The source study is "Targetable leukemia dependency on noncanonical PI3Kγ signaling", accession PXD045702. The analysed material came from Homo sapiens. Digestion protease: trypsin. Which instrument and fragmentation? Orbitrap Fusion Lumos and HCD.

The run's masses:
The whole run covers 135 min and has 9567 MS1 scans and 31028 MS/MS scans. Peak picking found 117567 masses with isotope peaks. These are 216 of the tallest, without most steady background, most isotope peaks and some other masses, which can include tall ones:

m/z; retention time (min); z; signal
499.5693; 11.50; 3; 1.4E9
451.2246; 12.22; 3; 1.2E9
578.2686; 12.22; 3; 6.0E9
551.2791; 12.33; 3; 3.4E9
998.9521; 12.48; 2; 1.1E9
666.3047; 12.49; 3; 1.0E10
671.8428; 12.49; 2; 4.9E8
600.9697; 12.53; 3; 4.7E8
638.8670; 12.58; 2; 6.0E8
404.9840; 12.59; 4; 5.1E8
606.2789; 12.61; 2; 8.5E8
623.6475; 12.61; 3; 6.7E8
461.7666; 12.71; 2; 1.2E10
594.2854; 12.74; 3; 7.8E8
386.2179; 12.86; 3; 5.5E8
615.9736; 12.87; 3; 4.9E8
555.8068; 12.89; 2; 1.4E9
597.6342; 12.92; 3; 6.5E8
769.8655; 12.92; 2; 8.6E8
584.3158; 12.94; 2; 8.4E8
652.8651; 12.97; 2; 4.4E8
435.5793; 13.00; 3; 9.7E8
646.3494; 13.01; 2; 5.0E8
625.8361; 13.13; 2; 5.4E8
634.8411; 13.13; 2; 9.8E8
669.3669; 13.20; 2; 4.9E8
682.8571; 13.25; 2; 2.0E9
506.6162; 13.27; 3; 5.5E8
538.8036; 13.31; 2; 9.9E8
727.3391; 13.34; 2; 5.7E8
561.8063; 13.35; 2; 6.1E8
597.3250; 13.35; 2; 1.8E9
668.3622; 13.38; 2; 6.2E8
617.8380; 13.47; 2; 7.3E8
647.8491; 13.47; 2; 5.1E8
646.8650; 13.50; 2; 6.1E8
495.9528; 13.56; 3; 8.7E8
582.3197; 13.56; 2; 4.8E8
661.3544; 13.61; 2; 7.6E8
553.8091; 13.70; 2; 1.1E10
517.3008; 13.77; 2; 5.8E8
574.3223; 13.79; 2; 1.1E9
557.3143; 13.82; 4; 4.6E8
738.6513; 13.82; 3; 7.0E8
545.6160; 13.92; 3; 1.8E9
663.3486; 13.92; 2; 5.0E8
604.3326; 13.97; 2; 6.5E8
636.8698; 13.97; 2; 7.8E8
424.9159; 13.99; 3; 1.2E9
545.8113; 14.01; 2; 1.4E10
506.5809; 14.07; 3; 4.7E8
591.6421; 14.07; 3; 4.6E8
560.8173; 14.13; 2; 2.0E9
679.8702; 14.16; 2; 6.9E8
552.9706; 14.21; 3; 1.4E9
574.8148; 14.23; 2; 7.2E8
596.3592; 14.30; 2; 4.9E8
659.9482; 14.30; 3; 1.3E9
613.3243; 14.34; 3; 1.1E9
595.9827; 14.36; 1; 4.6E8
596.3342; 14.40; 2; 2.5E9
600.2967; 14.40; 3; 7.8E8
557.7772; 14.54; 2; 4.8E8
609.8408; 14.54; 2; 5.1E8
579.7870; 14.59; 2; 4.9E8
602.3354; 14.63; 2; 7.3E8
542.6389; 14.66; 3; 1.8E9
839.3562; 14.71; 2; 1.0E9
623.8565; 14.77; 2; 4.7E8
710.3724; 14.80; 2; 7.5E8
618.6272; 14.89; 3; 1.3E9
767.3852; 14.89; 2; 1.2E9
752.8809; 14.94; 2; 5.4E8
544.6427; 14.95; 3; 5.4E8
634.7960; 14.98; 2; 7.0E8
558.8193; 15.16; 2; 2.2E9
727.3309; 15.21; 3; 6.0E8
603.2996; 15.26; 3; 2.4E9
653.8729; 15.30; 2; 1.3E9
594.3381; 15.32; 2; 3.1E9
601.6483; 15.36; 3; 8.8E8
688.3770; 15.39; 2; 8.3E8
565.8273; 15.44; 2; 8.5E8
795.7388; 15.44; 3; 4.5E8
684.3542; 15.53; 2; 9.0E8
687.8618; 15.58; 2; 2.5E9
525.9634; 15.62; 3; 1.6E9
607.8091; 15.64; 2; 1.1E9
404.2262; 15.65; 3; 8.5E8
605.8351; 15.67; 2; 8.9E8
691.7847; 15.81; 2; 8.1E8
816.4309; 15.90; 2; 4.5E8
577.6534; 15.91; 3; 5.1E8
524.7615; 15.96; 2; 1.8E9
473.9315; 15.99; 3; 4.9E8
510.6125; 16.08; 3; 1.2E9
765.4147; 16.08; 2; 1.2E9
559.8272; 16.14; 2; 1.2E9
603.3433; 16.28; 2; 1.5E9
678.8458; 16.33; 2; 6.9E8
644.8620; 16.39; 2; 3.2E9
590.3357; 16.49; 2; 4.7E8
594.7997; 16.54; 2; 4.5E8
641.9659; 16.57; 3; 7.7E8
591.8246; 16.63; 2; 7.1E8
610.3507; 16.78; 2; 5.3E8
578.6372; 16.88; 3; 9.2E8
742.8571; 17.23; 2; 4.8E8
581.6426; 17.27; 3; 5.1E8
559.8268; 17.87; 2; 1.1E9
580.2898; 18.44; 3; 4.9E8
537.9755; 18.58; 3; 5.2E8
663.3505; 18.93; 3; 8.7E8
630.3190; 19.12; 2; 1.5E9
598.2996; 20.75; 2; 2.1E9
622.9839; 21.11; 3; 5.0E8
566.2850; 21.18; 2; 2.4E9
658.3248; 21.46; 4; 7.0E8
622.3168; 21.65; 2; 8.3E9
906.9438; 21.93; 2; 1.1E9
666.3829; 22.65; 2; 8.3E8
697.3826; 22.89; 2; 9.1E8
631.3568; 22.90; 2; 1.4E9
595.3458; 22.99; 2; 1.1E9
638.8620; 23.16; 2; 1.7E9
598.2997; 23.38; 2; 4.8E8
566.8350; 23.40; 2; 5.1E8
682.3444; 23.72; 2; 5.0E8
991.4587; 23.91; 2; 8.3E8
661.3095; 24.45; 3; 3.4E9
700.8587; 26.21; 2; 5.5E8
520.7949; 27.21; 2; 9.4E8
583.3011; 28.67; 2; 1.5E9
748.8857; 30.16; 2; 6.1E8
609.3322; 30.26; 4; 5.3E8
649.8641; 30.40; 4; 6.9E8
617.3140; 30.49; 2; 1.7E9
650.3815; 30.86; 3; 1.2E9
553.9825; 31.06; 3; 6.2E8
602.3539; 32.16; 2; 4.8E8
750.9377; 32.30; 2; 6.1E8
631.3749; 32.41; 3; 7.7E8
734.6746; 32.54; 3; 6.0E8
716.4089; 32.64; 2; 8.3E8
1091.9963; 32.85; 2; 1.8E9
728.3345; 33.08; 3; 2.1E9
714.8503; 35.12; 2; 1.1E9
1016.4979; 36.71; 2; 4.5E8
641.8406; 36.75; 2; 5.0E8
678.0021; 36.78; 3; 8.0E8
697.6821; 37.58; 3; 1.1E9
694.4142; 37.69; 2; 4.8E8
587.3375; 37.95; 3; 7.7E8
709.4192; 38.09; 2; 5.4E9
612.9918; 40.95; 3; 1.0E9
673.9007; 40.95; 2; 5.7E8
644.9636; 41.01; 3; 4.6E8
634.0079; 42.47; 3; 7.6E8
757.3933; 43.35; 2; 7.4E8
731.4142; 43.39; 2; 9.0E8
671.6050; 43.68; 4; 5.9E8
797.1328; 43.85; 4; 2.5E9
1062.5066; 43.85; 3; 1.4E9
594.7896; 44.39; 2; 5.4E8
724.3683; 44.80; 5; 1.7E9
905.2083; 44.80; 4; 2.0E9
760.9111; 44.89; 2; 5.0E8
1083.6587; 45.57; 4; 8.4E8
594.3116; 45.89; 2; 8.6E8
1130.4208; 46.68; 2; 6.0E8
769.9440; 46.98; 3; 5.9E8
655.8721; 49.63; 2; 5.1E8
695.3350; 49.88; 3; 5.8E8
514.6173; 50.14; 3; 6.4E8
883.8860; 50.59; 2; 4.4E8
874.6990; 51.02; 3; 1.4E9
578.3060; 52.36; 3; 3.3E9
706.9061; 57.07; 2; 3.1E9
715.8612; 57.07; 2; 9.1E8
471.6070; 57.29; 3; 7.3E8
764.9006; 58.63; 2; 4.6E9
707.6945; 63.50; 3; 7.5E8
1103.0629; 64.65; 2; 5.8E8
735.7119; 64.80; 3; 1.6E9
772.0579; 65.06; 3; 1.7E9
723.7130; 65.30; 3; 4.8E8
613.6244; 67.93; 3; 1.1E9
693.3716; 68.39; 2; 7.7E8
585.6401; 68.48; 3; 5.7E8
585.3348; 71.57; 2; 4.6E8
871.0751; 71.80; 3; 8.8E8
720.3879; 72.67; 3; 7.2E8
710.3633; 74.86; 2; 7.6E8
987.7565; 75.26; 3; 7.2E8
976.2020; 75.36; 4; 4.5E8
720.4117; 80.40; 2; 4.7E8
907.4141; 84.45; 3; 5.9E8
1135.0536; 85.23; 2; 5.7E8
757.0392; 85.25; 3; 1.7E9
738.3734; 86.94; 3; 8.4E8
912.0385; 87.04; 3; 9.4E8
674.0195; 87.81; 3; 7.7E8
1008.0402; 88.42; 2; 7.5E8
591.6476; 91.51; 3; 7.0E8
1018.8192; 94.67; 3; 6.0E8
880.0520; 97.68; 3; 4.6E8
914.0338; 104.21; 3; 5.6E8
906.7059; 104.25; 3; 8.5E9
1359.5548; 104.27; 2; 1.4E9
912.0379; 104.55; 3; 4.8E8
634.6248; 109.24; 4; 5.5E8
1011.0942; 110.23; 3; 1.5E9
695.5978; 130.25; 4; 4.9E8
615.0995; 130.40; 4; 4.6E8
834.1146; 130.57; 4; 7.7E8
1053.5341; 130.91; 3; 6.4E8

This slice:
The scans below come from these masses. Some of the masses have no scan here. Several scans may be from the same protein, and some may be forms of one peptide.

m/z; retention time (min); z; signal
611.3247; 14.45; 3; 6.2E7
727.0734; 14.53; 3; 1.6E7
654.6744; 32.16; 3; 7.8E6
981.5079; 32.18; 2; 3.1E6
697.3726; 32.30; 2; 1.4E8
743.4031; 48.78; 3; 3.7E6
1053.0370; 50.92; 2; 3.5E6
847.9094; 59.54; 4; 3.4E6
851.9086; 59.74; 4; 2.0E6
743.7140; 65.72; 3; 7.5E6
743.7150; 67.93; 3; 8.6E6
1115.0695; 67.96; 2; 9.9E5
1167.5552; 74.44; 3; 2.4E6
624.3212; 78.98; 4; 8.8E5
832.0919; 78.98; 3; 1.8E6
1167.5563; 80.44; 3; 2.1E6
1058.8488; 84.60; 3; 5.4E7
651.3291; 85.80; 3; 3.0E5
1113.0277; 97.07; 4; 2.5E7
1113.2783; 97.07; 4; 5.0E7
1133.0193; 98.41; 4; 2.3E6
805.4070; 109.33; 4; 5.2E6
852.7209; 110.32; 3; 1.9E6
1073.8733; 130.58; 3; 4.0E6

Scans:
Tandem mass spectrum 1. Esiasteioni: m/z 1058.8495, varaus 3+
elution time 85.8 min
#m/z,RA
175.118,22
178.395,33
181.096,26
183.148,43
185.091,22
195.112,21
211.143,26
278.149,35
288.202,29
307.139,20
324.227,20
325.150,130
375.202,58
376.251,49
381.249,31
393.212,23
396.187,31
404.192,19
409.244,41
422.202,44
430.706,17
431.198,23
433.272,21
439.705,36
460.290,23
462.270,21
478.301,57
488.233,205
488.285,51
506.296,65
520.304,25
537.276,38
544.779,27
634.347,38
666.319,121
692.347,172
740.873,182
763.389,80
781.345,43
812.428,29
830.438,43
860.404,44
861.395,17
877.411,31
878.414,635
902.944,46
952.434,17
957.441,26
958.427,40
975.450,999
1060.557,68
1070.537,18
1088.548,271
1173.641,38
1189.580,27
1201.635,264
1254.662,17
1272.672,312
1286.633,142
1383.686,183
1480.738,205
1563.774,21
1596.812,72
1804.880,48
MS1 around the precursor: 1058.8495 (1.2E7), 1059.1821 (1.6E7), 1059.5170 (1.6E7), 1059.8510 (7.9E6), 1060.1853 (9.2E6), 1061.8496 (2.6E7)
Fragment ions:
975.450: y9+
878.414: b6+
1272.672: b10+
1088.548: b8+
1201.635: b9+
1480.738: y14+
488.233: y9++
1383.686: y13+
740.873: y14++
692.347: y13++
1286.633: y12+
325.150: y6-NH3++
666.319: y6+
763.389: b5+
1596.812: b14-H3PO4+
1060.557: a8+
506.296: int. PPPTI
376.251: b1+
1804.880: y18-H3PO4+
902.944: y18-H3PO4++
860.404: b6-H2O+
183.148: int. PI-CO
781.345: y7+
409.244: int. PPTI
634.347: b4+
1173.641: a9+
537.276: y5+
439.705: y8++
1189.580: y11+
211.143: int. PI
520.304: b3+
393.212: int. PPPT
175.118: y1+
185.091: int. PS
1563.774: y15-H3PO4+
195.112: int. PP
433.272: b2+
324.227: int. PIL
1070.537: b8-H2O+
861.395: b6-NH3+
1254.662: b10-H2O+
Candidate peptides:
1. [+304.2071]-AGSNEDPILAPSGT[+79.9663]PPPTIPPDETFGGR (0.80)
2. [+304.2071]-AGSNEDPILAPS[+79.9663]GTPPPTIPPDETFGGR (0.20)
Too few site-determining ions to place the modification firmly.
Source protein: Proline-, glutamic acid- and leucine-rich protein 1 (PELP1, Q8IZL8)

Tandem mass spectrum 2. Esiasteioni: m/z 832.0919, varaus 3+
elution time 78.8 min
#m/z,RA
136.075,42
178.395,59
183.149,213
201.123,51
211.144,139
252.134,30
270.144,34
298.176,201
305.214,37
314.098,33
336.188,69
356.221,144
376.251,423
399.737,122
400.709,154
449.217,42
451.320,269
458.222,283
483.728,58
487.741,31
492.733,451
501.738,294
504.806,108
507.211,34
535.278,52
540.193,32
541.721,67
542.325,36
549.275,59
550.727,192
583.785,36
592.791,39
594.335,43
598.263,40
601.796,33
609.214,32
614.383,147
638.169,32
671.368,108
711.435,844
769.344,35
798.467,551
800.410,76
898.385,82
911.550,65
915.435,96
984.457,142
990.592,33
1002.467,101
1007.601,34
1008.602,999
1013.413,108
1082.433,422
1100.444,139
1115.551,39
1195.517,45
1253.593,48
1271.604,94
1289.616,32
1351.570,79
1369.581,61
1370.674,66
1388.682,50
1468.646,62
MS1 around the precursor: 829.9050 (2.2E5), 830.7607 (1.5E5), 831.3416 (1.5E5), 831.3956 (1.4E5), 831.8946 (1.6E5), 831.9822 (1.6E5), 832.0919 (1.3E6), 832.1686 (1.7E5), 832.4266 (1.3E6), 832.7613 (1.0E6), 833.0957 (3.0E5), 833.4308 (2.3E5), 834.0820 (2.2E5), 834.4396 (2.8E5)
Fragment ions:
1008.602: y6+
711.435: y3+
798.467: y4+
376.251: b1+
1082.433: b7-H2O+
451.320: y1+
183.149: int. PI-CO
298.176: int. PIS
614.383: y2+
356.221: y3++
1100.444: b7+
211.144: int. PI
399.737: y4++
671.368: b4-H3PO4+
1013.413: b6+
504.806: y6++
1002.467: b7-H3PO4+
915.435: b6-H3PO4+
898.385: b5+
800.410: b5-H3PO4+
911.550: y5+
1468.646: b11-H2O+
1369.581: b10-H2O+
201.123: int. SL
1388.682: b11-H3PO4+
1195.517: b8-H2O+
136.075: imm(Y)
1115.551: b8-H3PO4+
305.214: whole tag
542.325: b3-H3PO4+
769.344: b4+
990.592: y6-H2O+
638.169: int. PS[+79.9663]EED
1289.616: b10-H3PO4+
Candidate peptides:
1. [+304.2071]-APS[+79.9663]EEDSLSSVPISPYK[+304.2071] (0.99)
Source protein: Small ribosomal subunit protein mS40 (MRPS18B, Q9Y676)

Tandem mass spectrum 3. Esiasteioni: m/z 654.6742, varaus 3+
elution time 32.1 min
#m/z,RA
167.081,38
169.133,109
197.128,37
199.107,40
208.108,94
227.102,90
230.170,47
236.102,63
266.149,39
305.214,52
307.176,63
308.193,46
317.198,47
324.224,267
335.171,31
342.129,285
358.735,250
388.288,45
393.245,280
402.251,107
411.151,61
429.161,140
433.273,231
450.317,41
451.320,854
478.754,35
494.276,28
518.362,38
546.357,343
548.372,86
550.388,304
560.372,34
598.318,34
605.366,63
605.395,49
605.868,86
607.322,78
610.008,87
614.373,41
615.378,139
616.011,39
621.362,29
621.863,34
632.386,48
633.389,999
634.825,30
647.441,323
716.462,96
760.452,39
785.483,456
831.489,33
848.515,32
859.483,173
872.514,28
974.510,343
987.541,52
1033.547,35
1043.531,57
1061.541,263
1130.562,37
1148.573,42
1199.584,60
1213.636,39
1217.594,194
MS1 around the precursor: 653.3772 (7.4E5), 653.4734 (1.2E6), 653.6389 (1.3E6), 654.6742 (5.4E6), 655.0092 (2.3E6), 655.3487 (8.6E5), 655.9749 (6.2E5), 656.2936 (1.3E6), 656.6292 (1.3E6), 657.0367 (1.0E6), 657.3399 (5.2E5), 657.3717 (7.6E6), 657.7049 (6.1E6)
Fragment ions:
633.389: b3+
451.320: y1+
546.357: b2+
974.510: b6+
647.441: y3+
550.388: y2+
342.129: int. PED
324.224: y3++
1061.541: b7+
358.735: y4-H3PO4++
433.273: b1+
1217.594: b9-H3PO4+
859.483: b5+
429.161: int. SPED
615.378: b3-H2O+
169.133: int. PV-CO
402.251: y5-H3PO4++
716.462: y4-H3PO4+
227.102: int. PE
1043.531: b7-H2O+
305.214: whole tag
605.395: a3+
1148.573: b8+
199.107: int. PE-CO
518.362: a2+
1130.562: b8-H2O+
197.128: int. PV
1033.547: a7+
831.489: a5+
Candidate peptides:
1. [+304.2071]-QLSPEDSSS[+79.9663]PVK[+304.2071] (0.99)
Source protein: Structure-specific endonuclease subunit EME1 (EME1, Q96AY2)

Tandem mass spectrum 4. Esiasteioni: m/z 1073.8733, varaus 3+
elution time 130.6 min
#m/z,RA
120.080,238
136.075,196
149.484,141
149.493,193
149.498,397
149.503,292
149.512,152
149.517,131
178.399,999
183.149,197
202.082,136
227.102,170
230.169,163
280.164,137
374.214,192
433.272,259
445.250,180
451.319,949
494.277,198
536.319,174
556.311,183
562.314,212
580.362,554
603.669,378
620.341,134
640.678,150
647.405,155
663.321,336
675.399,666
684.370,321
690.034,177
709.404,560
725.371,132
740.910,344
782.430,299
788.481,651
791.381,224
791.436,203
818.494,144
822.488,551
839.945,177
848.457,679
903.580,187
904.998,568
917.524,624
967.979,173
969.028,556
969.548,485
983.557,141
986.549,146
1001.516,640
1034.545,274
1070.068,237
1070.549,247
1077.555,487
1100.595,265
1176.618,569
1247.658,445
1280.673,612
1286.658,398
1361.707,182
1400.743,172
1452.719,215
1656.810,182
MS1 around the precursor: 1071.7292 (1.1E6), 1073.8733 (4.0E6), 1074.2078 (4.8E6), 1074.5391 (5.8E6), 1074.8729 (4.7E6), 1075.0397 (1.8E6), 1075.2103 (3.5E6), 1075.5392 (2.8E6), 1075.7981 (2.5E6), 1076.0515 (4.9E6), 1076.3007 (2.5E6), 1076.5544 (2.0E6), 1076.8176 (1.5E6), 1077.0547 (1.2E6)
Fragment ions:
451.319: y1+
675.399: b3+
788.481: b4+
917.524: b5+
1176.618: b7+
709.404: y3+
580.362: y2+
822.488: y4+
1077.555: b6+
969.548: y5+
1247.658: b8+
1286.658: y8+
1100.595: y6+
433.272: b1+
120.080: imm(F)
562.314: b2+
1361.707: b9+
647.405: a3+
202.082: int. NS
Candidate peptides:
1. [+304.2071]-QELIEC[+57.0215]VANSDEQLGEMFLEEK[+304.2071] (0.99)
Source protein: Elongation factor G, mitochondrial (GFM1, Q96RP9)

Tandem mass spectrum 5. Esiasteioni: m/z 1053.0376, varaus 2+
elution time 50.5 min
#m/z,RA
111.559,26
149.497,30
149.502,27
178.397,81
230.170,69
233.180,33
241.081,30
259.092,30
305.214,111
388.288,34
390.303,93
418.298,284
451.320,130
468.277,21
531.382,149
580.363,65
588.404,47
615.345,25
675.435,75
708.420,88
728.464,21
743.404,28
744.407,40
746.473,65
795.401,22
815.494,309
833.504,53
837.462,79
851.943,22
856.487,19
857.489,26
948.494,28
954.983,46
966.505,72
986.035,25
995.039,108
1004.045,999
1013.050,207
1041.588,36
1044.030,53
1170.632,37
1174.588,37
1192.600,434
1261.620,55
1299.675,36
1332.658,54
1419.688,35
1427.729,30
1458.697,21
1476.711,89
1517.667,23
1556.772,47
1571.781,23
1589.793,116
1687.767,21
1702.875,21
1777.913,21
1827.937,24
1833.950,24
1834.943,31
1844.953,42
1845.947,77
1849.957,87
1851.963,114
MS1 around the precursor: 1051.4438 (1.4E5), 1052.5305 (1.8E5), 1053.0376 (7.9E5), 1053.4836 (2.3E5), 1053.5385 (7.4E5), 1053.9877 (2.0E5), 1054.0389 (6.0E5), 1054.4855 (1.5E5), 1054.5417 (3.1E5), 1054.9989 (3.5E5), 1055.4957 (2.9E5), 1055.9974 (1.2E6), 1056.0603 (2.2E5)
Fragment ions:
1004.045: precursor-H3PO4++
1192.600: y7+
815.494: b6-H3PO4+
418.298: b1+
531.382: b2+
451.320: y1+
1589.793: y12-H3PO4+
305.214: whole tag
390.303: a1+
1476.711: y11-H3PO4+
708.420: y3+
837.462: y4+
675.435: b4+
966.505: y5+
746.473: b5+
580.363: y2+
1261.620: y8-H3PO4+
1332.658: y9-H3PO4+
1044.030: precursor-H2O++
1556.772: b12-H3PO4+
588.404: b3+
1174.588: y7-H2O+
1170.632: b9-H3PO4+
1299.675: b10-H3PO4+
1041.588: b8-H3PO4+
1419.688: y10-H3PO4+
1427.729: b11-H3PO4+
241.081: int. EE-H2O
259.092: int. EE
948.494: y5-H2O+
1517.667: y10+
795.401: y12-H3PO4++
728.464: b5-H2O+
1687.767: y12+
Candidate peptides:
1. [+304.2071]-ILGSAS[+79.9663]PEEEQEK[+304.2071] (0.99)
Source protein: SUZ RNA-binding domain-containing (SZRD1, Q7Z422)

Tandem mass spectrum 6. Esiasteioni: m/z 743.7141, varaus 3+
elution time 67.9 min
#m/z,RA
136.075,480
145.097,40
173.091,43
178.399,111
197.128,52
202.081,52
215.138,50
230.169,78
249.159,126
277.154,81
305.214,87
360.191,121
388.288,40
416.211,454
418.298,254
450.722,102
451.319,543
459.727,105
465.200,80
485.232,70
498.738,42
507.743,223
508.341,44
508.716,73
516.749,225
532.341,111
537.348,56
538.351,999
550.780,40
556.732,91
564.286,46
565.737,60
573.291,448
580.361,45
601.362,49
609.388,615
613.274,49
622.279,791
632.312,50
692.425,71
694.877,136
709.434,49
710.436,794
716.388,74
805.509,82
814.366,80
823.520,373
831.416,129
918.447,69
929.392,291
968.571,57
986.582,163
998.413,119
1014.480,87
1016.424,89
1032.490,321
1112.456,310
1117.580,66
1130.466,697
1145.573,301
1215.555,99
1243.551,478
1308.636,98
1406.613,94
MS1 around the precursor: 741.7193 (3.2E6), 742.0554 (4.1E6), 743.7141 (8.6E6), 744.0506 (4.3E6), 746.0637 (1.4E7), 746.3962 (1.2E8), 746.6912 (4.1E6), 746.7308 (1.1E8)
Fragment ions:
538.351: y2+
710.436: y4+
1130.466: b7+
609.388: y3+
451.319: y1+
136.075: imm(Y)
1243.551: b8+
823.520: y5+
1032.490: b7-H3PO4+
1112.456: b7-H2O+
1145.573: b8-H3PO4+
929.392: b5+
418.298: b1+
986.582: y6+
831.416: b5-H3PO4+
249.159: int. LY-CO
998.413: b6-H2O+
532.341: b2+
1215.555: a8+
1308.636: b9-H3PO4+
1406.613: b9+
1016.424: b6+
305.214: whole tag
805.509: y5-H2O+
277.154: int. LY
814.366: b4+
716.388: b4-H3PO4+
692.425: y4-H2O+
918.447: b6-H3PO4+
968.571: y6-H2O+
202.081: int. SN
197.128: int. LT-H2O
215.138: int. LT
601.362: b3-H3PO4+
173.091: int. TA
145.097: int. TA-CO
Candidate peptides:
1. [+304.2071]-INS[+79.9663]DDSNLYLTASK[+304.2071] (0.99)
Source protein: Ras-related protein Rab-34 (RAB34, Q9BZG1)

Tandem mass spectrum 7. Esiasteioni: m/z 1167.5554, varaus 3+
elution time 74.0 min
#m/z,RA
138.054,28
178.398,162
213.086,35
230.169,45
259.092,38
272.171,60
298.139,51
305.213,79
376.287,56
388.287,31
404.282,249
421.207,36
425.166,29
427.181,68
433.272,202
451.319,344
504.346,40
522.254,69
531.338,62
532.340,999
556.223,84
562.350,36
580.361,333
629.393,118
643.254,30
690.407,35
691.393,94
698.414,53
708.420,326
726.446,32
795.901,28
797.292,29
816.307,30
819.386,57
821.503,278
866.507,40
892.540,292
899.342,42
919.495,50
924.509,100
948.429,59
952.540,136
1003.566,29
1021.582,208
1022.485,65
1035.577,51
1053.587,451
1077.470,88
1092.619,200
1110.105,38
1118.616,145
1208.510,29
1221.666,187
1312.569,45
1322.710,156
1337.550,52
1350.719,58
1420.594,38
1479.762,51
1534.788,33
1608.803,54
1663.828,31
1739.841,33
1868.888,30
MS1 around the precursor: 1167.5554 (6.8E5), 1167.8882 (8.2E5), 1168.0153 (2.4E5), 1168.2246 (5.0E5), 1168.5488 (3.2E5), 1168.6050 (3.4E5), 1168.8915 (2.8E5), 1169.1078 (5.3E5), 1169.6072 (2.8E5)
Fragment ions:
532.340: b2+
1053.587: b7+
451.319: y1+
580.361: y2+
708.420: y3+
892.540: y5+
821.503: y4+
404.282: b1+
1021.582: y6+
1092.619: y7+
1221.666: b9+
1322.710: y9+
952.540: b6+
629.393: b3+
691.393: y3-NH3+
556.223: int. PAEEE
305.213: whole tag
522.254: int. PPPET
427.181: int. PAEE
1350.719: b10+
376.287: a1+
1608.803: b12+
1035.577: b7-H2O+
298.139: int. PAE
1479.762: b11+
504.346: a2+
259.092: int. EE
421.207: int. PPPE
562.350: y2-H2O+
690.407: y3-H2O+
1739.841: b13+
1534.788: y11-H3PO4+
726.446: b4+
1663.828: y12-H3PO4+
1868.888: b14+
1003.566: y6-H2O+
Candidate peptides:
1. [+304.2071]-VQPPPETPAEEEMET[+79.9663]ETEAEALQEK[+304.2071] (0.95)
Source protein: Proline-, glutamic acid- and leucine-rich protein 1 (PELP1, Q8IZL8)

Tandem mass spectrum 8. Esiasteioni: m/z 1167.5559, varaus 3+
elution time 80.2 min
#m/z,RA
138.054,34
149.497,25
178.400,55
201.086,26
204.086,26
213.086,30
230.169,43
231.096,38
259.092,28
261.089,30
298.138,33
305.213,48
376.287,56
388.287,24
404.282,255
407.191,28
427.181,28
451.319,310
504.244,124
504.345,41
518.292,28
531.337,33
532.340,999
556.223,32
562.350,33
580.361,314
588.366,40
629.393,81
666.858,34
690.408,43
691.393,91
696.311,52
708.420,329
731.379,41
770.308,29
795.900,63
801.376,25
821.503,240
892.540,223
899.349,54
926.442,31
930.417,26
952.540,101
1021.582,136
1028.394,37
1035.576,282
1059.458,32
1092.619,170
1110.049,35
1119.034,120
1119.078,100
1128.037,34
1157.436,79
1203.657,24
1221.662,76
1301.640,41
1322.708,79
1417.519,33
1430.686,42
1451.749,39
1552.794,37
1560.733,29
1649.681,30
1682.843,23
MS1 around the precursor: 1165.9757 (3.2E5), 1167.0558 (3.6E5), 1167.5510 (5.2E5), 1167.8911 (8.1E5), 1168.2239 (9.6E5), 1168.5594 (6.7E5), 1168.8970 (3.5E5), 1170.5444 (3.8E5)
The same precursor as scan 7, but 6 min later. A modification may sit on another residue here, which would move the fragments between the two sites. Recurring here: that scan's y1+, y2+, y3+, y4+, y5+, y6+, y7+ and y9+.
Fragment ions:
532.340: b2+
708.420: y3+
580.361: y2+
451.319: y1+
1035.576: b7-H3PO4+
404.282: b1+
821.503: y4+
892.540: y5+
1092.619: y7+
1021.582: y6+
952.540: b6+
691.393: y3-NH3+
629.393: b3+
1322.708: y9+
1221.662: y8+
376.287: a1+
305.213: whole tag
690.408: y3-H2O+
1430.686: b10+
504.345: a2+
1301.640: b9+
1451.749: y10+
231.096: int. ET
1552.794: y11+
298.138: int. PAE
562.350: y2-H2O+
556.223: int. PAEEE
261.089: int. EM
213.086: int. ET-H2O
259.092: int. EE
427.181: int. PAEE
201.086: int. AE
1203.657: b9-H3PO4+
Candidate peptides:
1. [+304.2071]-VQPPPET[+79.9663]PAEEEMETETEAEALQEK[+304.2071] (0.99)
Source protein: Proline-, glutamic acid- and leucine-rich protein 1 (PELP1, Q8IZL8)

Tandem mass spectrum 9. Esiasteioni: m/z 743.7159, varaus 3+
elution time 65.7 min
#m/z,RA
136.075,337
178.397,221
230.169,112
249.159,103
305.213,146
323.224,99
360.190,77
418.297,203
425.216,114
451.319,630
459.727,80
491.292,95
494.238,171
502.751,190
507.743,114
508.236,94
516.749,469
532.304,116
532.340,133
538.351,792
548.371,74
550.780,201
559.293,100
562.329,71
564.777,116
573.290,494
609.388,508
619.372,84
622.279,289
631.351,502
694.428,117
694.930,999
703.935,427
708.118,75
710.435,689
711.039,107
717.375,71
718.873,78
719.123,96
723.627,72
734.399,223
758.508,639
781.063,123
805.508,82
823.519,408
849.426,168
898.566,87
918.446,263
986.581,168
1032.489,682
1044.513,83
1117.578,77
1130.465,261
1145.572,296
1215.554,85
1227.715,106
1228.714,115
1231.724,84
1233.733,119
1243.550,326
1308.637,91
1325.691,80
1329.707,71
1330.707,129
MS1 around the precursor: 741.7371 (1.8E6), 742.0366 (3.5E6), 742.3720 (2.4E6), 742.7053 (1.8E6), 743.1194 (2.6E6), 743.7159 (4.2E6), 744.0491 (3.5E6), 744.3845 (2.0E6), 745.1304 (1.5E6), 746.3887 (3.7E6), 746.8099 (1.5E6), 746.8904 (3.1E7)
Same precursor as scan 6, but 2 min earlier. A modification may sit on another residue here, which would move the fragments between the two sites. Recurring here: that scan's b7+, b8+, y1+, y2+, y3+, y4+, y5+ and y6+.
Fragment ions:
538.351: y2+
710.435: y4+
1032.489: b7-H3PO4+
451.319: y1+
609.388: y3+
823.519: y5+
136.075: imm(Y)
1243.550: b8+
1145.572: b8-H3PO4+
918.446: b6-H3PO4+
1130.465: b7+
734.399: b4+
418.297: b1+
849.426: b5+
986.581: y6+
305.213: whole tag
532.340: b2+
1308.637: b9-H3PO4+
1215.554: a8+
619.372: b3+
805.508: y5-H2O+
717.375: b4-NH3+
Candidate peptides:
1. [+304.2071]-INSDDS[+79.9663]NLYLTASK[+304.2071] (0.99)
Source protein: Ras-related protein Rab-34 (RAB34, Q9BZG1)

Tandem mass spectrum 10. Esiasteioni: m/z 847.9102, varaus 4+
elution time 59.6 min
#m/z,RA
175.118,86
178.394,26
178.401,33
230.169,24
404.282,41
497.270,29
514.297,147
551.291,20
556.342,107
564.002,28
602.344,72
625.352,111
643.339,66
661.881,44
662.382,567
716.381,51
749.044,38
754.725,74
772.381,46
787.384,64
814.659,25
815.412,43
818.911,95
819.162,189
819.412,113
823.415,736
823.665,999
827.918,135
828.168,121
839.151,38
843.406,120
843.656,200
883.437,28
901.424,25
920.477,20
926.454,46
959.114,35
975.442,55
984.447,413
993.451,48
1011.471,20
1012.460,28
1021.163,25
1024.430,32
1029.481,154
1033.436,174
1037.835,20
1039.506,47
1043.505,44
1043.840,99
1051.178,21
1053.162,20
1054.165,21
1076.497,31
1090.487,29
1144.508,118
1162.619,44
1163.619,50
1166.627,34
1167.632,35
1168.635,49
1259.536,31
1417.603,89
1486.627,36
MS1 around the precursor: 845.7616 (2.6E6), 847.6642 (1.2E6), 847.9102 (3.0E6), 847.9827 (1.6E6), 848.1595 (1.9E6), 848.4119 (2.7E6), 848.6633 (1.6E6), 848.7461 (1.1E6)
Fragment ions:
823.665: precursor-H3PO4++++ 13C
823.415: precursor-H3PO4++++
662.382: b7++
984.447: y17-H3PO4++
843.656: precursor-NH3++++
1033.436: y17++
1029.481: y8+
514.297: y4+
843.406: precursor-H2O++++
1144.508: y9+
556.342: b5++
1417.603: y12+
175.118: y1+
602.344: b11+++
643.339: y5+
787.384: b16+++
772.381: y6+
404.282: b1+
749.044: b15+++
1486.627: y13-H3PO4+
959.114: b20+++
1024.430: y17-H2O++
1259.536: y10+
1090.487: y19-H3PO4++
497.270: y4-NH3+
1012.460: y8-NH3+
564.002: b10+++
901.424: y7+
1011.471: y8-H2O+
Candidate peptides:
1. [+304.2071]-VSMGK[+304.2071]PDPLRDS[+79.9663]GTDDQEEEPLER (0.95)
Source protein: Ribonuclease H2 subunit C (RNASEH2C, Q8TDP1)

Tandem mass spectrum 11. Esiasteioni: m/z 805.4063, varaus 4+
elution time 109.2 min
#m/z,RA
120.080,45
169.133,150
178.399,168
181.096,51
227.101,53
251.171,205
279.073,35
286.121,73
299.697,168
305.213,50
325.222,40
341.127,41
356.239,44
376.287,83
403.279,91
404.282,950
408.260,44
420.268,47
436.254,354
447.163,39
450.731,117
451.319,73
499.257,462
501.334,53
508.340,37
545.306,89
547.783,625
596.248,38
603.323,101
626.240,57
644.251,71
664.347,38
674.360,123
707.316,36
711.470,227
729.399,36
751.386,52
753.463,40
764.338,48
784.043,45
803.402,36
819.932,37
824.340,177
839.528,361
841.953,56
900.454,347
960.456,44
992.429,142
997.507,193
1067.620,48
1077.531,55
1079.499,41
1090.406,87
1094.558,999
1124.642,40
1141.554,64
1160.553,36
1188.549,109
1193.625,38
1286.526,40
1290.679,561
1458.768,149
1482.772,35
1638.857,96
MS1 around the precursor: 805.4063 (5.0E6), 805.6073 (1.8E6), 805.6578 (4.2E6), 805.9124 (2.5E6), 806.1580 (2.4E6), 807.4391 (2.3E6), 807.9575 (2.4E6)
Fragment ions:
1094.558: y10+
404.282: b1+
547.783: y10++
1290.679: y12+
499.257: y9++
839.528: b5+
436.254: int. PPLQ
900.454: y8+
711.470: b4+
997.507: y9+
1458.768: y14+
674.360: y6+
450.731: y8++
603.323: y5+
1638.857: y16-H3PO4+
376.287: a1+
286.121: int. PMG
644.251: int. PMGPTC[+57.0215]
1141.554: y22-H3PO4++
1077.531: y10-NH3+
227.101: int. PE
501.334: b2+
305.213: whole tag
1067.620: b7+
120.080: imm(F)
1124.642: b8+
447.163: int. PT[+79.9663]PA
664.347: int. PPLQPM
1193.625: y11+
819.932: y16-H3PO4++
803.402: y7+
279.073: int. PT[+79.9663]
1482.772: b11+
Candidate peptides:
1. [+304.2071]-VPPLQPMGPTC[+57.0215]PT[+79.9663]PAPVPPPEAPSPFR (0.98)
Source protein: Proline-, glutamic acid- and leucine-rich protein 1 (PELP1, Q8IZL8)

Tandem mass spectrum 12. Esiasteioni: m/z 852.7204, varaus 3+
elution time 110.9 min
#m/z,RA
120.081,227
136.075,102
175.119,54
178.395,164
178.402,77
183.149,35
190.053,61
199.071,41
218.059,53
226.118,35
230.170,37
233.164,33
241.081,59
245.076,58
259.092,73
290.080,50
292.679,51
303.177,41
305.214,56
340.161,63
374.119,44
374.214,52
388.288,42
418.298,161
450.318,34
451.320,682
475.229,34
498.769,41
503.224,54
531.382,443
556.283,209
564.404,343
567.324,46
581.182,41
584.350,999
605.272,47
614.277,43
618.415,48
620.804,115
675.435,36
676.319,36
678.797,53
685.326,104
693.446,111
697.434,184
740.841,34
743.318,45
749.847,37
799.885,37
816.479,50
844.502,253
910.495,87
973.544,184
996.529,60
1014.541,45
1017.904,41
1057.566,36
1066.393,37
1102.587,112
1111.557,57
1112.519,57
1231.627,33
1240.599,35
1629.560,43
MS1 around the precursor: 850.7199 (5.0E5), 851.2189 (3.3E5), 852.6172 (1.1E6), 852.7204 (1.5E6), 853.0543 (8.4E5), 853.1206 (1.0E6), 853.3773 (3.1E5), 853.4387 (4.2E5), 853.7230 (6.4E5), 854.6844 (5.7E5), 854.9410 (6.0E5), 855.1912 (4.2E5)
Fragment ions:
584.350: y5+
531.382: b2+
844.502: y7+
120.081: imm(F)
973.544: y8+
697.434: y6+
418.298: b1+
1102.587: y9+
259.092: int. EE
241.081: int. EE-H2O
245.076: int. ED
1112.519: b7-H3PO4+
305.214: whole tag
175.119: y1+
374.214: y3+
292.679: y5++
816.479: b5-H3PO4+
618.415: b3+
567.324: y5-NH3+
374.119: int. EDE
303.177: y2+
1231.627: y10+
Candidate peptides:
1. [+304.2071]-LLSS[+79.9663]ES[+79.9663]EDEEEFIPLAQR (0.95)
Source protein: Structure-specific endonuclease subunit EME1 (EME1, Q96AY2)

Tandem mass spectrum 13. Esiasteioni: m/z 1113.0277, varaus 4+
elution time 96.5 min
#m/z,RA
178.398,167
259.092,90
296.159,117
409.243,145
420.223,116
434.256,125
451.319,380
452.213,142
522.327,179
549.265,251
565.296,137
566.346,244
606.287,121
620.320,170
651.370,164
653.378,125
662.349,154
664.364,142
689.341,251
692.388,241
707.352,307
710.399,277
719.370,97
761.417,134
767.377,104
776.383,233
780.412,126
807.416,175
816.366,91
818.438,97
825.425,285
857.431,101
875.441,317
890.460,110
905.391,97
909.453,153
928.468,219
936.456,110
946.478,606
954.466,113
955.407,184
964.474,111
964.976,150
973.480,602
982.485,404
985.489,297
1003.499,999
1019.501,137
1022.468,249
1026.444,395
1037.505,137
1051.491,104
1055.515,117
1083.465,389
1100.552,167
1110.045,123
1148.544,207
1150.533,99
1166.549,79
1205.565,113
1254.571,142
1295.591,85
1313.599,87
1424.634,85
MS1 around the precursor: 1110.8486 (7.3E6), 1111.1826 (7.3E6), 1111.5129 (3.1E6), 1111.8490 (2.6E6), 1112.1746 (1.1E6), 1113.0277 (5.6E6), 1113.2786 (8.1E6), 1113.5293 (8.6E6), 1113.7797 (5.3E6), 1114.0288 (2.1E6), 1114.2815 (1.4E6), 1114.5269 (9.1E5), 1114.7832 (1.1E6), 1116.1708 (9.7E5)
Fragment ions:
973.480: y15-H2O++
982.485: y15++
1026.444: b7+
1083.465: b8+
451.319: y1+
985.489: b8-H3PO4+
825.425: y5+
710.399: y4+
549.265: int. PPPQE
689.341: b4-H3PO4+
566.346: y2+
692.388: y4-H2O+
928.468: b7-H3PO4+
955.407: b6+
522.327: int. PPTLL
807.416: y5-H2O+
620.320: b3+
651.370: int. PPTLLE
662.349: int. PPPQEL
409.243: int. PPTL
664.364: int. PPQELV
452.213: int. PPQE
565.296: int. PPQEL
1037.505: y7-H2O+
434.256: b1+
653.378: y3+
1110.045: y18++
296.159: int. PPT
1055.515: y7+
420.223: int. PPPQ
954.466: y6+
936.456: y6-H2O+
857.431: b6-H3PO4+
259.092: int. EE
1313.599: y9+
1424.634: y10-H2O+
1295.591: y9-H2O+
1166.549: y8-H2O+
Candidate peptides:
1. [+304.2071]-EGES[+79.9663]PAAGPPPQELVEEEPSAPPTLLEEETEDGSDK[+304.2071] (0.40)
2. [+304.2071]-EGESPAAGPPPQELVEEEPSAPPT[+79.9663]LLEEETEDGSDK[+304.2071] (0.25)
3. [+304.2071]-EGESPAAGPPPQELVEEEPS[+79.9663]APPTLLEEETEDGSDK[+304.2071] (0.15)
4. anything else (0.20)
Too few site-determining ions to place the modification firmly.
Source protein: Proline-, glutamic acid- and leucine-rich protein 1 (PELP1, Q8IZL8)

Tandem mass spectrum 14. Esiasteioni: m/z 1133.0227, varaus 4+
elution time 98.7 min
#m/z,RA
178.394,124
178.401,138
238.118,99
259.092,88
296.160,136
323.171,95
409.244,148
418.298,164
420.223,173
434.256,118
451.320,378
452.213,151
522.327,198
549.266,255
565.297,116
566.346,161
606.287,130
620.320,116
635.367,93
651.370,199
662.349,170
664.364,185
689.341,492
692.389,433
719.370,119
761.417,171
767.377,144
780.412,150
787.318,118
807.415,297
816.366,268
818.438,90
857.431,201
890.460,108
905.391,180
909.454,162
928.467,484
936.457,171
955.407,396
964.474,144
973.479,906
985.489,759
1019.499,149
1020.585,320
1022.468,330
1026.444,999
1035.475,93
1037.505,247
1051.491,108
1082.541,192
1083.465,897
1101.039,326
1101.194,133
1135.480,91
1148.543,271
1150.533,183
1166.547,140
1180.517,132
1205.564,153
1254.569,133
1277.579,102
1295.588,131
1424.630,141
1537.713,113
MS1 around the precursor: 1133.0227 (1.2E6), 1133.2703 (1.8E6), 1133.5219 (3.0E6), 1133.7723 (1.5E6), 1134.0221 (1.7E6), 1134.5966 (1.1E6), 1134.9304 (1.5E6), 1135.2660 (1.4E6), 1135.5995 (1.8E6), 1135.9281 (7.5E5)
Fragment ions:
1026.444: b7+
973.479: y15-H3PO4++
1083.465: b8+
985.489: b8-H3PO4+
689.341: b4-H3PO4+
928.467: b7-H3PO4+
692.389: y4-H3PO4+
955.407: b6+
451.320: y1+
1022.468: y15++
1101.039: y18-H3PO4++
807.415: y5-H3PO4+
549.266: int. PPPQE
1037.505: y7-H3PO4+
857.431: b6-H3PO4+
651.370: int. PPTLLE
522.327: int. PPTLL
1082.541: b9-H3PO4+
664.364: int. PPQELV
905.391: y5+
420.223: int. PPPQ
936.457: y6-H3PO4+
662.349: int. PPPQEL
566.346: y2+
452.213: int. PPQE
409.244: int. PPTL
1424.630: y10-H3PO4+
1166.547: y8-H3PO4+
296.160: int. PPT
1180.517: b9+
1295.588: y9-H3PO4+
787.318: b4+
434.256: b1+
565.297: int. PPQEL
620.320: b3+
1537.713: y11-H3PO4+
1277.579: b10+
323.171: int. PPQ
635.367: y3-H3PO4+
1135.480: y7+
259.092: int. EE
Candidate peptides:
1. [+304.2071]-EGES[+79.9663]PAAGPPPQELVEEEPSAPPTLLEEETEDGS[+79.9663]DK[+304.2071] (0.99)
Source protein: Proline-, glutamic acid- and leucine-rich protein 1 (PELP1, Q8IZL8)

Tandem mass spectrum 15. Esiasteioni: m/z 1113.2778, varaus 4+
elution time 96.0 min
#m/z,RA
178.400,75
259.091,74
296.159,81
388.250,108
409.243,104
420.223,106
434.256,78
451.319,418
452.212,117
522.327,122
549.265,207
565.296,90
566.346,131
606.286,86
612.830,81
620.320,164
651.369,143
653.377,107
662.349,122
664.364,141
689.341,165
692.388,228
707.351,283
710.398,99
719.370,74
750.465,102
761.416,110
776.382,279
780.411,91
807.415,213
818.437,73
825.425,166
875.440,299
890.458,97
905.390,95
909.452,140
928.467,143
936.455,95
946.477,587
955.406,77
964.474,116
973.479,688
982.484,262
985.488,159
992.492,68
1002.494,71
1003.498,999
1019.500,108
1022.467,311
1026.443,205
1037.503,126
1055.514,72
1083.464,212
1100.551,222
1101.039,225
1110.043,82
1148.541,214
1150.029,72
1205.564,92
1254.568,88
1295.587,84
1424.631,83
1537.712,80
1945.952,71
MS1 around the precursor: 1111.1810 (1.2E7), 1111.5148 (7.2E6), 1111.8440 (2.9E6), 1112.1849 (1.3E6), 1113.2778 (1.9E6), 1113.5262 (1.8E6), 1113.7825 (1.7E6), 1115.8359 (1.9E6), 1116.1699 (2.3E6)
Fragment ions:
1003.498: b8+
973.479: y15-H3PO4++
946.477: b7+
451.319: y1+
1022.467: y15++
875.440: b6+
707.351: b4+
692.388: y4-H2O+
1101.039: y18-H3PO4++
1100.551: b9+
807.415: y5-H2O+
549.265: int. PPPQE
825.425: y5+
689.341: b4-H2O+
620.320: b3+
985.488: b8-H2O+
651.369: int. PPTLLE
928.467: b7-H2O+
664.364: int. PPQELV
566.346: y2+
1037.503: y7-H3PO4+
522.327: int. PPTLL
662.349: int. PPPQEL
452.212: int. PPQE
653.377: y3+
420.223: int. PPPQ
409.243: int. PPTL
710.398: y4+
936.455: y6-H2O+
565.296: int. PPQEL
1295.587: y9-H3PO4+
1424.631: y10-H3PO4+
296.159: int. PPT
1537.712: y11-H3PO4+
434.256: b1+
259.091: int. EE
1150.029: y18++
1945.952: y15-H3PO4+
Candidate peptides:
1. [+304.2071]-EGESPAAGPPPQELVEEEPSAPPTLLEEET[+79.9663]EDGSDK[+304.2071] with an M+1 precursor (0.65)
2. [+304.2071]-EGESPAAGPPPQELVEEEPSAPPTLLEEETEDGS[+79.9663]DK[+304.2071] with an M+1 precursor (0.35)
Too few site-determining ions to place the modification firmly.
Source protein: Proline-, glutamic acid- and leucine-rich protein 1 (PELP1, Q8IZL8)

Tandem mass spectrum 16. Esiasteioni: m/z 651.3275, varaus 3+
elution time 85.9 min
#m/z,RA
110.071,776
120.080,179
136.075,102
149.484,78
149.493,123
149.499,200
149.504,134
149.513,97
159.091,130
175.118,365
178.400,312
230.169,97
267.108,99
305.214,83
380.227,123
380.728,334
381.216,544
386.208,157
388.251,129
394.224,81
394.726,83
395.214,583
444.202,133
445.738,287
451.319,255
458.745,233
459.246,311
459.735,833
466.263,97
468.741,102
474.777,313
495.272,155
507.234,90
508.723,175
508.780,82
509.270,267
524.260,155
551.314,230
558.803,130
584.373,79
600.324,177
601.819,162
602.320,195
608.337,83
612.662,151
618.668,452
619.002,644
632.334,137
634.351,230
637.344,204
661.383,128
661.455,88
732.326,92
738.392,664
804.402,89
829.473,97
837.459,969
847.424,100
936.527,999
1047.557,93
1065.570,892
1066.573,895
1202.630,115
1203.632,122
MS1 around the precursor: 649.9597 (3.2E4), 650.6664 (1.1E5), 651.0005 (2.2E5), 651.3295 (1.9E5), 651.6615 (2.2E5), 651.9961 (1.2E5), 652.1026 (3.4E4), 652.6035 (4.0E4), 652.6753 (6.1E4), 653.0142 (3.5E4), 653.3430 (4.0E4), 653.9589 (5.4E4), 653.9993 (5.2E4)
Fragment ions:
936.527: y7+
837.459: y6+
1066.573: y8+ 13C
1065.570: y8+
459.735: b5-H3PO4++
110.071: imm(H)
738.392: y5+
619.002: precursor-H3PO4+++ 13C
395.214: b4-H3PO4++
618.668: precursor-H3PO4+++
175.118: y1+
509.270: b6-H3PO4++
551.314: b2-H3PO4+
637.344: y4+
602.320: y9++ 13C
508.723: b5++
601.819: y9++
524.260: y3+
444.202: b4++
558.803: b7-H3PO4++
159.091: imm(W)
1203.632: y9+ 13C
1202.630: y9+
136.075: imm(Y)
267.108: int. HE
1047.557: y8-H2O+
732.326: b3-H2O+
507.234: y3-NH3+
305.214: whole tag
Candidate peptides:
1. [+304.2071]-T[+79.9663]YTHEVVTLWYR (0.99)
Source protein: Cyclin-dependent kinase 2 (CDK2, P24941) (or a close relative)

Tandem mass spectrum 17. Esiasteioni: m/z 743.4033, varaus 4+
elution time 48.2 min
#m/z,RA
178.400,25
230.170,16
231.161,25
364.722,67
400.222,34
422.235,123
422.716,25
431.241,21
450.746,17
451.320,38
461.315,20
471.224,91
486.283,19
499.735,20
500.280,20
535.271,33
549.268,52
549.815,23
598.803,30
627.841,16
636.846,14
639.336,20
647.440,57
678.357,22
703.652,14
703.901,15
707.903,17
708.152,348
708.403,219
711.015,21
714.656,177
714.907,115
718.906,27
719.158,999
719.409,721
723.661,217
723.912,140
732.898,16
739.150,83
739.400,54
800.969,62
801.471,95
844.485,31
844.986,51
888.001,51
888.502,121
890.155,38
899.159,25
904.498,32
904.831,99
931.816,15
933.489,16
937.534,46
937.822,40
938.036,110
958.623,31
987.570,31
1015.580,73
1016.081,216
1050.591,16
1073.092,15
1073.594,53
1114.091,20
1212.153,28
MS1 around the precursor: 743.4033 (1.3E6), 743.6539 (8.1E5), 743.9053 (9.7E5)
Fragment ions:
422.235: b5-H3PO4++
801.471: y12++ 13C
471.224: b5++
739.150: precursor-NH3++++
1015.580: y17++
364.722: b4-H3PO4++
800.969: y12++
647.440: y3+
739.400: precursor-NH3++++ 13C
549.268: b7++
888.001: y14++
844.986: y13++ 13C
937.534: y15++
451.320: y1+
844.485: y13++
958.623: y6+
598.803: b8++
718.906: precursor-H3PO4++++
231.161: b1++
549.815: b8-H3PO4++
499.735: b6++
500.280: b7-H3PO4++
461.315: b1+
450.746: b6-H3PO4++
1073.092: y18++
636.846: b10-H3PO4++
Candidate peptides:
1. [+304.2071]-RPTS[+79.9663]N[+0.9840]GVVSSPNSTSRPTLPVK[+304.2071] (0.85)
2. anything else (0.15)
Source protein: SUZ RNA-binding domain-containing (SZRD1, Q7Z422)

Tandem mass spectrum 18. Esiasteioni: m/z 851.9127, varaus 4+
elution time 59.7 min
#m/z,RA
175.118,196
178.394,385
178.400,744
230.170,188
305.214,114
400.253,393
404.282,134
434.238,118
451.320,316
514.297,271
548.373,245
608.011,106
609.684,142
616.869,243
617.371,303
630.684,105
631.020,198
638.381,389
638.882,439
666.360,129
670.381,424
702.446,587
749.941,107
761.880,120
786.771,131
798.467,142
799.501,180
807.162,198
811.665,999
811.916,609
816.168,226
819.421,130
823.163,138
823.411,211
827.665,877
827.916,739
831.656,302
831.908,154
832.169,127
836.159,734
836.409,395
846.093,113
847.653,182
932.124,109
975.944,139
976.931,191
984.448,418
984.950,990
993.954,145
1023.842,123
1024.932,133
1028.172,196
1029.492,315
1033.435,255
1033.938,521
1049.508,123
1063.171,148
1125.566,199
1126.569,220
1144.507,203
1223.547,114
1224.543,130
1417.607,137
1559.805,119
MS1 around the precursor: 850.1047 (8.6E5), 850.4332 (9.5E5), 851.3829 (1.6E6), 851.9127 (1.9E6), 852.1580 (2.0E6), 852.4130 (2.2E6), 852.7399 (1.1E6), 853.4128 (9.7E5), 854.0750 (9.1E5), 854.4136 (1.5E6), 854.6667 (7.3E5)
Relative to scan 10, this peptide measures about 16.01 Da heavier. Recurring here: scan 10's b1+, y1+, y4+, y8+, y9+, y12+ and y17++. Shifted by that mass, divided by the ion's charge: scan 10's b7++ to 670.381.
Fragment ions:
1033.938: y17++ 13C
670.381: b7++
984.448: y17-H3PO4++
1029.492: y8+
514.297: y4+
1033.435: y17++
1144.507: y9+
175.118: y1+
847.653: precursor-NH3++++
1417.607: y12+
404.282: b1+
1024.932: y17-NH3++
305.214: whole tag
Candidate peptides:
1. [+304.2071]-VSM[+15.9949]GK[+304.2071]PDPLRDS[+79.9663]GTDDQEEEPLER (0.85)
2. anything else (0.15)
Source protein: Ribonuclease H2 subunit C (RNASEH2C, Q8TDP1)

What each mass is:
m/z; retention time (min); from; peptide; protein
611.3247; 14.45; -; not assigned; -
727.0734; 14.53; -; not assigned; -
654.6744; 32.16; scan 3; [+304.2071]-QLSPEDSSS[+79.9663]PVK[+304.2071]; EME1
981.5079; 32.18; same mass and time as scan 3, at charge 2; [+304.2071]-QLSPEDSSS[+79.9663]PVK[+304.2071]; EME1
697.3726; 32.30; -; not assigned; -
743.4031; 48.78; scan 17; [+304.2071]-RPTS[+79.9663]N[+0.9840]GVVSSPNSTSRPTLPVK[+304.2071]; SZRD1
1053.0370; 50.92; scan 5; [+304.2071]-ILGSAS[+79.9663]PEEEQEK[+304.2071]; SZRD1
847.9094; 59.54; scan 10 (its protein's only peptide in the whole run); [+304.2071]-VSMGK[+304.2071]PDPLRDS[+79.9663]GTDDQEEEPLER; RNASEH2C (rests on one peptide)
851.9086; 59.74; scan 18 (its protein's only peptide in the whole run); [+304.2071]-VSM[+15.9949]GK[+304.2071]PDPLRDS[+79.9663]GTDDQEEEPLER; RNASEH2C (rests on one peptide)
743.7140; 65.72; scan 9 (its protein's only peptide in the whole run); [+304.2071]-INSDDS[+79.9663]NLYLTASK[+304.2071]; RAB34 (rests on one peptide)
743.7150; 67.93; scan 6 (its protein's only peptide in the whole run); [+304.2071]-INS[+79.9663]DDSNLYLTASK[+304.2071]; RAB34 (rests on one peptide)
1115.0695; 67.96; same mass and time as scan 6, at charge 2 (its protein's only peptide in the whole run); [+304.2071]-INS[+79.9663]DDSNLYLTASK[+304.2071]; RAB34 (rests on one peptide)
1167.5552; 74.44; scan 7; [+304.2071]-VQPPPETPAEEEMET[+79.9663]ETEAEALQEK[+304.2071]; PELP1
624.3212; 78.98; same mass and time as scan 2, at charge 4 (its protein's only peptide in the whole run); [+304.2071]-APS[+79.9663]EEDSLSSVPISPYK[+304.2071]; MRPS18B (rests on one peptide)
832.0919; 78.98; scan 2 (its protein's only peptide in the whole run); [+304.2071]-APS[+79.9663]EEDSLSSVPISPYK[+304.2071]; MRPS18B (rests on one peptide)
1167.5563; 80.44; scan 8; [+304.2071]-VQPPPET[+79.9663]PAEEEMETETEAEALQEK[+304.2071]; PELP1
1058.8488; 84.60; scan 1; [+304.2071]-AGSNEDPILAPSGT[+79.9663]PPPTIPPDETFGGR (site uncertain); PELP1
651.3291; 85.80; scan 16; [+304.2071]-T[+79.9663]YTHEVVTLWYR; CDK2 (or a close relative)
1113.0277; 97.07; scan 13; [+304.2071]-EGES[+79.9663]PAAGPPPQELVEEEPSAPPTLLEEETEDGSDK[+304.2071] (site uncertain); PELP1
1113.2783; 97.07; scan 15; [+304.2071]-EGESPAAGPPPQELVEEEPSAPPTLLEEET[+79.9663]EDGSDK[+304.2071] with an M+1 precursor (site uncertain); PELP1
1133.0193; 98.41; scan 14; [+304.2071]-EGES[+79.9663]PAAGPPPQELVEEEPSAPPTLLEEETEDGS[+79.9663]DK[+304.2071]; PELP1
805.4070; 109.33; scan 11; [+304.2071]-VPPLQPMGPTC[+57.0215]PT[+79.9663]PAPVPPPEAPSPFR; PELP1
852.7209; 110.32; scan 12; [+304.2071]-LLSS[+79.9663]ES[+79.9663]EDEEEFIPLAQR; EME1
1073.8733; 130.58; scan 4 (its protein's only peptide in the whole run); [+304.2071]-QELIEC[+57.0215]VANSDEQLGEMFLEEK[+304.2071]; GFM1 (rests on one peptide)

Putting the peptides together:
- Scans 1, 7, 8, 11, 13, 14 and 15: 4 peptides of Proline-, glutamic acid- and leucine-rich protein 1 (PELP1, Q8IZL8). These scans cover residues 635-661, 732-759 and 1040-1100 of its 1130 residues.
- Scans 3 and 12: 2 peptides of Structure-specific endonuclease subunit EME1 (EME1, Q96AY2). These scans cover residues 82-99 and 109-120 of its 570 residues.
- Scans 5 and 17: 2 peptides of SUZ RNA-binding domain-containing (SZRD1, Q7Z422). These scans cover residues 65-86 and 102-114 of its 152 residues.